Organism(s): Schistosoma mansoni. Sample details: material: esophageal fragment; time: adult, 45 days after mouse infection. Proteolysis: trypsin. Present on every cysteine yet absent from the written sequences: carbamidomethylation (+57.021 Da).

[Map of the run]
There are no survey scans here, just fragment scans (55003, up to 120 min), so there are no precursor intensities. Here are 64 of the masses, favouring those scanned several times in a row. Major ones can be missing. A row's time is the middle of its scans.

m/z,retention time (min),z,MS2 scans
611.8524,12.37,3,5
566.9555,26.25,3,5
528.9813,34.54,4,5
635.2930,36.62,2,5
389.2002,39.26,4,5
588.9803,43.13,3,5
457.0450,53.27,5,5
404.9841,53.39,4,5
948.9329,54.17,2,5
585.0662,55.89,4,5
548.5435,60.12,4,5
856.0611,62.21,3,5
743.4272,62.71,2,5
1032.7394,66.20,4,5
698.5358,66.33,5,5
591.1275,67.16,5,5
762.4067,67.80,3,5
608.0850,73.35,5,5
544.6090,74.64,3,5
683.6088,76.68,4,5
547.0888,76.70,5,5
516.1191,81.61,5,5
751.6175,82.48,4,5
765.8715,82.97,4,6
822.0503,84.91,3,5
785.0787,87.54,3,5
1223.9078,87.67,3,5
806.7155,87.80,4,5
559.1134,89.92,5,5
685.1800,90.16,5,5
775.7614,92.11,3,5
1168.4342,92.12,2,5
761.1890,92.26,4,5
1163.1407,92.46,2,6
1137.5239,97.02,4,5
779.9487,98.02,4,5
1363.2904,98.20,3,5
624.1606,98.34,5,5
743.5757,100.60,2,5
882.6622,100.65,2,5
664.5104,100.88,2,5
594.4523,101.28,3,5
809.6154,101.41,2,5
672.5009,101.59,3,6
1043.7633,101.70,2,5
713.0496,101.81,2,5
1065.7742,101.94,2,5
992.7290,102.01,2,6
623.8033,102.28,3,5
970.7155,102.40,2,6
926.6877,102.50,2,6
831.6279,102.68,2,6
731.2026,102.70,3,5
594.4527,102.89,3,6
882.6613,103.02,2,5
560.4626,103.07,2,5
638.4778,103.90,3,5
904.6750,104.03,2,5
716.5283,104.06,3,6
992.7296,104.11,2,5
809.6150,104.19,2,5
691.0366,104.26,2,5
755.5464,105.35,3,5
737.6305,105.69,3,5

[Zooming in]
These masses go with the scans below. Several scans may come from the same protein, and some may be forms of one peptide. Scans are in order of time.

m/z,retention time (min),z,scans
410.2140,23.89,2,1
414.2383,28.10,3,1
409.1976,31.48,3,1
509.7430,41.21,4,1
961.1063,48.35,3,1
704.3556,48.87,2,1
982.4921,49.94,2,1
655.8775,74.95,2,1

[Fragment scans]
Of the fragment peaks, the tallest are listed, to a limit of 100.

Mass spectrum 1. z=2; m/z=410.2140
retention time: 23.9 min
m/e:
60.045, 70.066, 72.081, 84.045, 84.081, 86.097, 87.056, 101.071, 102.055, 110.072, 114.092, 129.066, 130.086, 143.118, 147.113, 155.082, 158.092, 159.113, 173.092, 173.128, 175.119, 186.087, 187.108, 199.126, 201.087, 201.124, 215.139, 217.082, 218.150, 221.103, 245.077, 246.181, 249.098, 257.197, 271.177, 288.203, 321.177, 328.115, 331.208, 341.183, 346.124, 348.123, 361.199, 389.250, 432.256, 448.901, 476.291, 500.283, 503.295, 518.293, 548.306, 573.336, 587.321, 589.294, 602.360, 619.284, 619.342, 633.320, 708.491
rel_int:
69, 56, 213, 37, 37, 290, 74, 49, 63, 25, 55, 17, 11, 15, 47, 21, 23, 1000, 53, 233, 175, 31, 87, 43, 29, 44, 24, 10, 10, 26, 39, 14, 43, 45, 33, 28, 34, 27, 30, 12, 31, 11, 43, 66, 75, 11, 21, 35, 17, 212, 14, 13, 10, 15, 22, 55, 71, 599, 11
Matched peaks:
- y1, 175.119
- y2, 288.203
- y3, 389.250
- y4, 518.293
- y5, 633.320
- b2, 187.108
- y1-NH3, 158.092
- y2-NH3, 271.177
- y4-H2O, 500.283
- a1, 60.045
- a2, 159.113
- TL internal, 215.139
- DE-CO internal, 217.082
- DE internal, 245.077
- DET-H2O internal, 328.115
- DET internal, 346.124
- immonium V, 72.081
- immonium E-H2O, 84.045
- immonium L/I, 86.097
- immonium E, 102.055
Plausible peptides: {"SVDETLR": "probable", "SVDETIR": "outside chance"}
Leucine and isoleucine cannot be told apart here.

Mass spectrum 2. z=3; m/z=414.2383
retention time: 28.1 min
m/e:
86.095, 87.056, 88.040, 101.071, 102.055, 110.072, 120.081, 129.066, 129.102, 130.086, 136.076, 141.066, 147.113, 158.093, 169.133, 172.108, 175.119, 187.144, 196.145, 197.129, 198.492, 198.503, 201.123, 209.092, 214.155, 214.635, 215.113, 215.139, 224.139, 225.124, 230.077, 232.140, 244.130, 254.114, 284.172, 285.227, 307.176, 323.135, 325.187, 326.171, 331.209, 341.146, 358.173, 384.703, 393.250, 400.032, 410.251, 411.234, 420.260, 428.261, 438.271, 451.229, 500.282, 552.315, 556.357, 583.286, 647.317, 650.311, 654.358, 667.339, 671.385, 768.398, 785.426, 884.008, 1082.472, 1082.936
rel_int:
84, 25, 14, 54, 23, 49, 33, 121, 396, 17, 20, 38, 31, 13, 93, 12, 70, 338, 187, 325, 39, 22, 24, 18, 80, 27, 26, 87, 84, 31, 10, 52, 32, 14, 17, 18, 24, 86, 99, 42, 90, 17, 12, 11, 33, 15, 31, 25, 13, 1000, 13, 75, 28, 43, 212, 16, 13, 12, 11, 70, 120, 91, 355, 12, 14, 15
Matched peaks:
- y1, 175.119
- y2, 232.140
- y3, 331.209
- y4, 428.261
- y4++, 214.635
- y5, 556.357
- y6, 671.385
- y7, 785.426
- y9++, 500.282
- y1-NH3, 158.093
- y2-NH3, 215.113
- y4-H2O, 410.251
- y4-NH3, 411.234
- y6-NH3, 654.358
- y7-NH3, 768.398
- y7-NH3++, 384.703
- b2-H2O, 224.139
- b2-NH3, 225.124
- b3-H2O, 325.187
- b3-NH3, 326.171
- b4-H2O, 438.271
- b5-H2O, 552.315
- b6-H2O, 667.339
- a1, 101.071
- a2, 214.155
- PV-CO internal, 169.133
- IT-CO internal, 187.144
- PV internal, 197.129
- IT internal, 215.139
- ND internal, 230.077
- DK internal, 244.130
- NDK internal, 358.173
- immonium L/I, 86.095
- immonium N, 87.056
- immonium D, 88.040
Plausible peptides: {"QITINDKPVGR": "secure"}

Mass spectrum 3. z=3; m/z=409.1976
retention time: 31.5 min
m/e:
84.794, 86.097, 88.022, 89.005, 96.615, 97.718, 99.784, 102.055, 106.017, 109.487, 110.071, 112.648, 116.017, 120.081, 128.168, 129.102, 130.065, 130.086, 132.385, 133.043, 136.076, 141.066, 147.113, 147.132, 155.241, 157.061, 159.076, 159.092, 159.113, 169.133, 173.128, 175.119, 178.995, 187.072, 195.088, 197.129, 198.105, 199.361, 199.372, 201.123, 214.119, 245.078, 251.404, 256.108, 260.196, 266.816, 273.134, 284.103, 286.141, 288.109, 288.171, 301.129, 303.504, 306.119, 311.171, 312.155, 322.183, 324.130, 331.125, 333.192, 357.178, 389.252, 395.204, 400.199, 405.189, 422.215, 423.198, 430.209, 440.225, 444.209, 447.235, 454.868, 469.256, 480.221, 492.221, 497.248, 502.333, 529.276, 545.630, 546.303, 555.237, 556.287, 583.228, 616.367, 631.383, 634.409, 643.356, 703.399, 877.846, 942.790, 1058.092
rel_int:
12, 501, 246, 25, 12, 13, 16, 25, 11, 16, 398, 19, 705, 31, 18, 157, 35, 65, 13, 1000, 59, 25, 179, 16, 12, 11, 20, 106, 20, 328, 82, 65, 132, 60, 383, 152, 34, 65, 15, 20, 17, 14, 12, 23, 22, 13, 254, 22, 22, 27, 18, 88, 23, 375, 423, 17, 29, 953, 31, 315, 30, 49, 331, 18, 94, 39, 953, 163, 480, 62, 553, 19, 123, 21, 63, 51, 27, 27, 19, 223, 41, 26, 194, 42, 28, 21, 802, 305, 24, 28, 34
Matched peaks:
- y1, 147.113
- y2, 333.192
- y3, 447.235
- y4, 546.303
- y5, 643.356
- y5++, 322.183
- b2, 195.088
- b3, 324.130
- b4, 423.198
- b5, 583.228
- y1-H2O, 129.102
- y1-NH3, 130.086
- y3-NH3, 430.209
- y4-NH3, 529.276
- b3-H2O, 306.119
- b4-H2O, 405.189
- a4, 395.204
- a5, 555.237
- GE-CO internal, 159.076
- PV-CO internal, 169.133
- GE internal, 187.072
- PV internal, 197.129
- VN internal, 214.119
- NW-CO internal, 273.134
- GEV internal, 286.141
- NW internal, 301.129
- PVN internal, 311.171
- VNW internal, 400.199
- PVNW internal, 497.248
- immonium E, 102.055
- immonium H, 110.071
- immonium C(cam), 133.043
- immonium W, 159.092
Plausible peptides: {"HGEVCPVNWK": "secure"}

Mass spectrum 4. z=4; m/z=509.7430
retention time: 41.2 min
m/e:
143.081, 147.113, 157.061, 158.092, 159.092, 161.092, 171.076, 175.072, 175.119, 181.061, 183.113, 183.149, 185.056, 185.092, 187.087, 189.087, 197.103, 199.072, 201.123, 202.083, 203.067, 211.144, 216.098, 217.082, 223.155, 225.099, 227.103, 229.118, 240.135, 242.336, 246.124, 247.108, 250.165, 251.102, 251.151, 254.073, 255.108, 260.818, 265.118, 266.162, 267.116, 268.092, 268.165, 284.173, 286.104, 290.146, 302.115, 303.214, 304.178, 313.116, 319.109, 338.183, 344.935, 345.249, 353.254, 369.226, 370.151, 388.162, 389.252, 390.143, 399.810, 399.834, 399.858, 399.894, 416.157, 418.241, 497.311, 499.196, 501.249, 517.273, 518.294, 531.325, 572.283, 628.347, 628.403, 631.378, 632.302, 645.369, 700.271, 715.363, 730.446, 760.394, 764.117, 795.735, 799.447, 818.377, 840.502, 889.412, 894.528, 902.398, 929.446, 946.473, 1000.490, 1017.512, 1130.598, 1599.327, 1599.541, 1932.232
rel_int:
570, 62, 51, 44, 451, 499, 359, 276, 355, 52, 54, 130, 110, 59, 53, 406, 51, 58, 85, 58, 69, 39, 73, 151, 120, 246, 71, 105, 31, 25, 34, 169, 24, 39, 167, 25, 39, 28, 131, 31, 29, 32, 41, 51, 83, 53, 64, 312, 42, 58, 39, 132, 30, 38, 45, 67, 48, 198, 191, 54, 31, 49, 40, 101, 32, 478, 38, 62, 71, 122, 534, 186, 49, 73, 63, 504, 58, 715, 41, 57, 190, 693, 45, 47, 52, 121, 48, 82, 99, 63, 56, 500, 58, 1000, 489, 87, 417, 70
Matched peaks:
- y1, 147.113
- y2, 303.214
- y3, 418.241
- y4, 531.325
- y5, 645.369
- y6, 760.394
- y7, 946.473
- y8, 1017.512
- y9, 1130.598
- b2, 189.087
- y5-NH3, 628.347
- y7-NH3, 929.446
- y8-NH3, 1000.490
- b2-H2O, 171.076
- b3-H2O, 286.104
- a2, 161.092
- DS-CO internal, 175.072
- DS-H2O internal, 185.056
- SH-CO internal, 197.103
- TD-H2O internal, 199.072
- LD-CO internal, 201.123
- DS internal, 203.067
- SQ internal, 216.098
- TD internal, 217.082
- HL-CO internal, 223.155
- SH internal, 225.099
- LD internal, 229.118
- YS internal, 251.102
- HL internal, 251.151
- WD internal, 302.115
- SHL internal, 338.183
- YSH-H2O internal, 370.151
- YSH internal, 388.162
- WDN internal, 416.157
- YSHL internal, 501.249
- immonium W, 159.092
Plausible peptides: {"STDSQYSHLAWDNLDRK": "secure"}

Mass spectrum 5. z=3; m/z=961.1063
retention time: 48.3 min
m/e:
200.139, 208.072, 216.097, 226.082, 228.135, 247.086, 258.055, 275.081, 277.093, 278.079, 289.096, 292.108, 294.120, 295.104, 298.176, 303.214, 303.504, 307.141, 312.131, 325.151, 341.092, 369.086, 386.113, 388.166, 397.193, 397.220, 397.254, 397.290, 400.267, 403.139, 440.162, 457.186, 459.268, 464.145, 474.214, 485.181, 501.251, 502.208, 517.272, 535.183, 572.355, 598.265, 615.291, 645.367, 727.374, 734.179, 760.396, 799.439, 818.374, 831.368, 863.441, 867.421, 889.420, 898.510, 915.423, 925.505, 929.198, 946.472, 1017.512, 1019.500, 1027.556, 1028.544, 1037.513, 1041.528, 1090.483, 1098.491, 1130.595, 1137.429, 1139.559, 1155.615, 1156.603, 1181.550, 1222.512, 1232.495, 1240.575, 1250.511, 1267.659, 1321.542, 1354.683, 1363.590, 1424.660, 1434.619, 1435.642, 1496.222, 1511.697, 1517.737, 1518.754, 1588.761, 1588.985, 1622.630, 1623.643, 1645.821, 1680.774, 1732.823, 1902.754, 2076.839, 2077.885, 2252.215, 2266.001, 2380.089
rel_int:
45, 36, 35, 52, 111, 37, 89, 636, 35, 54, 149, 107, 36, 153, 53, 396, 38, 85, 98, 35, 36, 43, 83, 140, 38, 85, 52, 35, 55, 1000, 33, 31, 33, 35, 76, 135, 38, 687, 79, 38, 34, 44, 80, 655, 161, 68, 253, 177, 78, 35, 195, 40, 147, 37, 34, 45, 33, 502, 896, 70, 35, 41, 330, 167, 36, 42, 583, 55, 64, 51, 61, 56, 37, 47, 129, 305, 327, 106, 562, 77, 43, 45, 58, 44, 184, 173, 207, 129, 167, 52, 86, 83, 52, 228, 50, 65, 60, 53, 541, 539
Against scan 4, the neutral mass is about 845.35 Da heavier. Recurring here: that scan's y2, y5, y6, y7, y8 and y9.
Matched peaks:
- y2, 303.214
- y5, 645.367
- y6, 760.396
- y7, 946.472
- y8, 1017.512
- y9, 1130.595
- y10, 1267.659
- y11, 1354.683
- y12, 1517.737
- y13, 1645.821
- y18++, 1098.491
- y20, 2380.089
- b2, 275.081
- b3, 403.139
- b4, 502.208
- b5, 615.291
- y15-H2O++, 915.423
- y20-H2O++, 1181.550
- b2-NH3, 258.055
- b3-NH3, 386.113
- b4-NH3, 485.181
- b5-NH3, 598.265
- a2, 247.086
- a4, 474.214
- QV-CO internal, 200.139
- SQ internal, 216.097
- QV internal, 228.135
- CQ internal, 289.096
- CQV internal, 388.166
- CSTD internal, 464.145
- CQVI internal, 501.251
Plausible peptides: {"NCQVIACSTDSQYSHLAWDNLDRK": "secure"}

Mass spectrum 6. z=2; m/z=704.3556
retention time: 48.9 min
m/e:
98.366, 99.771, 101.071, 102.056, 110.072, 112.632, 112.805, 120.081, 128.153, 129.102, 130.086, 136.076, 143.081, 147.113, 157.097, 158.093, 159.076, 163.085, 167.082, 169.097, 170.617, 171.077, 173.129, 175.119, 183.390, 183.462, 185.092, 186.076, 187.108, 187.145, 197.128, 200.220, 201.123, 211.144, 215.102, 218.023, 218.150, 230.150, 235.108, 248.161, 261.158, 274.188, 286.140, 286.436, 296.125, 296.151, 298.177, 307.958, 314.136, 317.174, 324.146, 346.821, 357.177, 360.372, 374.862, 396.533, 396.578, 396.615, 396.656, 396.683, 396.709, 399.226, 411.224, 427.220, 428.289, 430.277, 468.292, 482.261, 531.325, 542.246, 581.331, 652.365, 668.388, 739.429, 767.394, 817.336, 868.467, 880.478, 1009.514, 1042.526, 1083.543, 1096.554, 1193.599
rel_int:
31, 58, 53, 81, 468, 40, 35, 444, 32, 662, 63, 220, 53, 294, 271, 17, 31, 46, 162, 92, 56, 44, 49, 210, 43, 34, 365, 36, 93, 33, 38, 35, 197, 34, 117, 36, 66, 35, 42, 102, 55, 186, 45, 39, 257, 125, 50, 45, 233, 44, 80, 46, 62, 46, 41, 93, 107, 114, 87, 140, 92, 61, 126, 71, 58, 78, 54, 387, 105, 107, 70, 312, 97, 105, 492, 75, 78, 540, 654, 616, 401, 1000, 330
Matched peaks:
- y1, 147.113
- y2, 248.161
- y3, 411.224
- y4, 482.261
- y5, 581.331
- y6, 652.365
- y7, 767.394
- y8, 880.478
- y9, 1009.514
- y10, 1096.554
- y11, 1193.599
- b2, 215.102
- y1-H2O, 129.102
- y1-NH3, 130.086
- y2-H2O, 230.150
- a2, 187.108
- DAV internal, 286.140
- PSE-H2O internal, 296.125
- PSE internal, 314.136
- DAVA internal, 357.177
- LDAV internal, 399.226
- PSEL internal, 427.220
- PSELD internal, 542.246
- immonium E, 102.056
- immonium Y, 136.076
Plausible peptides: {"VDPSELDAVAYTK": "secure"}

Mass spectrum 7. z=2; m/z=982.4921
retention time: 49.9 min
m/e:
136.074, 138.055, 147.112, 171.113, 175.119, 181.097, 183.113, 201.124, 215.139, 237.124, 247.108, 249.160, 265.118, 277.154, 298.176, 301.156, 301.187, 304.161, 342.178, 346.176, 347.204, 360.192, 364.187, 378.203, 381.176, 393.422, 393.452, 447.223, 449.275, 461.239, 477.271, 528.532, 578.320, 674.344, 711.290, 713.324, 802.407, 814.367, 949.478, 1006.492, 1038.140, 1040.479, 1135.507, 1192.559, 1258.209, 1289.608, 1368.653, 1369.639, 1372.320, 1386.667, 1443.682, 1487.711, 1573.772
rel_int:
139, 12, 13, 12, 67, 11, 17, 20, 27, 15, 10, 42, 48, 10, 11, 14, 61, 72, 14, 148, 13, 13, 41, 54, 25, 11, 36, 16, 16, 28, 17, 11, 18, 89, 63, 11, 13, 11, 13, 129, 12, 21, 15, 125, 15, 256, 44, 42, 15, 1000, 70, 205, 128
Matched peaks:
- y1, 175.119
- y3, 347.204
- y6, 674.344
- y7, 802.407
- y8, 949.478
- y9, 1006.492
- y11, 1192.559
- y12, 1289.608
- y13, 1386.667
- y14, 1487.711
- b2, 201.124
- b3, 364.187
- b4, 477.271
- b5, 578.320
- y13-H2O, 1368.653
- y13-NH3, 1369.639
- b2-H2O, 183.113
- b3-H2O, 346.176
- a4, 449.275
- IT internal, 215.139
- TY-CO internal, 237.124
- TY-H2O internal, 247.108
- YI-CO internal, 249.160
- TY internal, 265.118
- YI internal, 277.154
- TYI-H2O internal, 360.192
- TYI internal, 378.203
- PPGE internal, 381.176
- immonium Y, 136.074
Plausible peptides: {"VTYITPPGEGFQPTETAR": "secure"}

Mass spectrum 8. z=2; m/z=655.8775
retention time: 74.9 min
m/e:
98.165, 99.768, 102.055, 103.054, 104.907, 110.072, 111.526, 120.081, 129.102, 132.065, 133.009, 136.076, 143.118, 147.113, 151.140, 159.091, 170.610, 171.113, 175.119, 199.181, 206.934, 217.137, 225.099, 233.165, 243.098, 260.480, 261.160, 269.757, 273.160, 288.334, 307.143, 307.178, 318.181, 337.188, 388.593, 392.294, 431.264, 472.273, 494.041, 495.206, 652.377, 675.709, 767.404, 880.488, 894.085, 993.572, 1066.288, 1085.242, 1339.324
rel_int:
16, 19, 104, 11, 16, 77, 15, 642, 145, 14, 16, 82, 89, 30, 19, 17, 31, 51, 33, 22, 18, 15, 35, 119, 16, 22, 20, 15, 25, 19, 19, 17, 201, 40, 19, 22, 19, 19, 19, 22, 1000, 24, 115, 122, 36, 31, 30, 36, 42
Matched peaks:
- y1, 175.119
- y6, 652.377
- y7, 767.404
- y8, 880.488
- y9, 993.572
- b2, 171.113
- b3, 318.181
- b4, 431.264
- a2, 143.118
- LF-CO internal, 233.165
- LF internal, 261.160
- immonium F, 120.081
Plausible peptides: {"GLFIIDPN(-17.03)GILR": "favoured"}

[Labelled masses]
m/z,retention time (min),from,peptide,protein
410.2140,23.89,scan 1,SVDETLR,TPx-1
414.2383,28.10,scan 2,QITINDKPVGR,TPx-1
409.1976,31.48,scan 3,HGEVCPVNWK,TPx-1
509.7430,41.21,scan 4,STDSQYSHLAWDNLDRK,TPx-1
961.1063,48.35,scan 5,NCQVIACSTDSQYSHLAWDNLDRK,TPx-1
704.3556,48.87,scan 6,VDPSELDAVAYTK,N(6)-L-threonylcarbamoyladenine synthase (G4V968)
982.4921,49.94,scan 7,VTYITPPGEGFQPTETAR,N(6)-L-threonylcarbamoyladenine synthase (G4V968)
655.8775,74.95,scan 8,GLFIIDPN(-17.03)GILR (uncertain),"TPx-1, if the peptide is right"

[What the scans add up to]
- Scans 1, 2, 3, 4 and 5: 5 peptides of Thioredoxin peroxidase (TPx-1, O97161). These scans cover residues 66-89, 137-154 and 165-174 of its 185 residues. Scan 8 may belong here too.
- Scans 6 and 7: 2 peptides of N(6)-L-threonylcarbamoyladenine synthase (G4V968). These scans cover residues 31-48 and 67-79 of its 337 residues.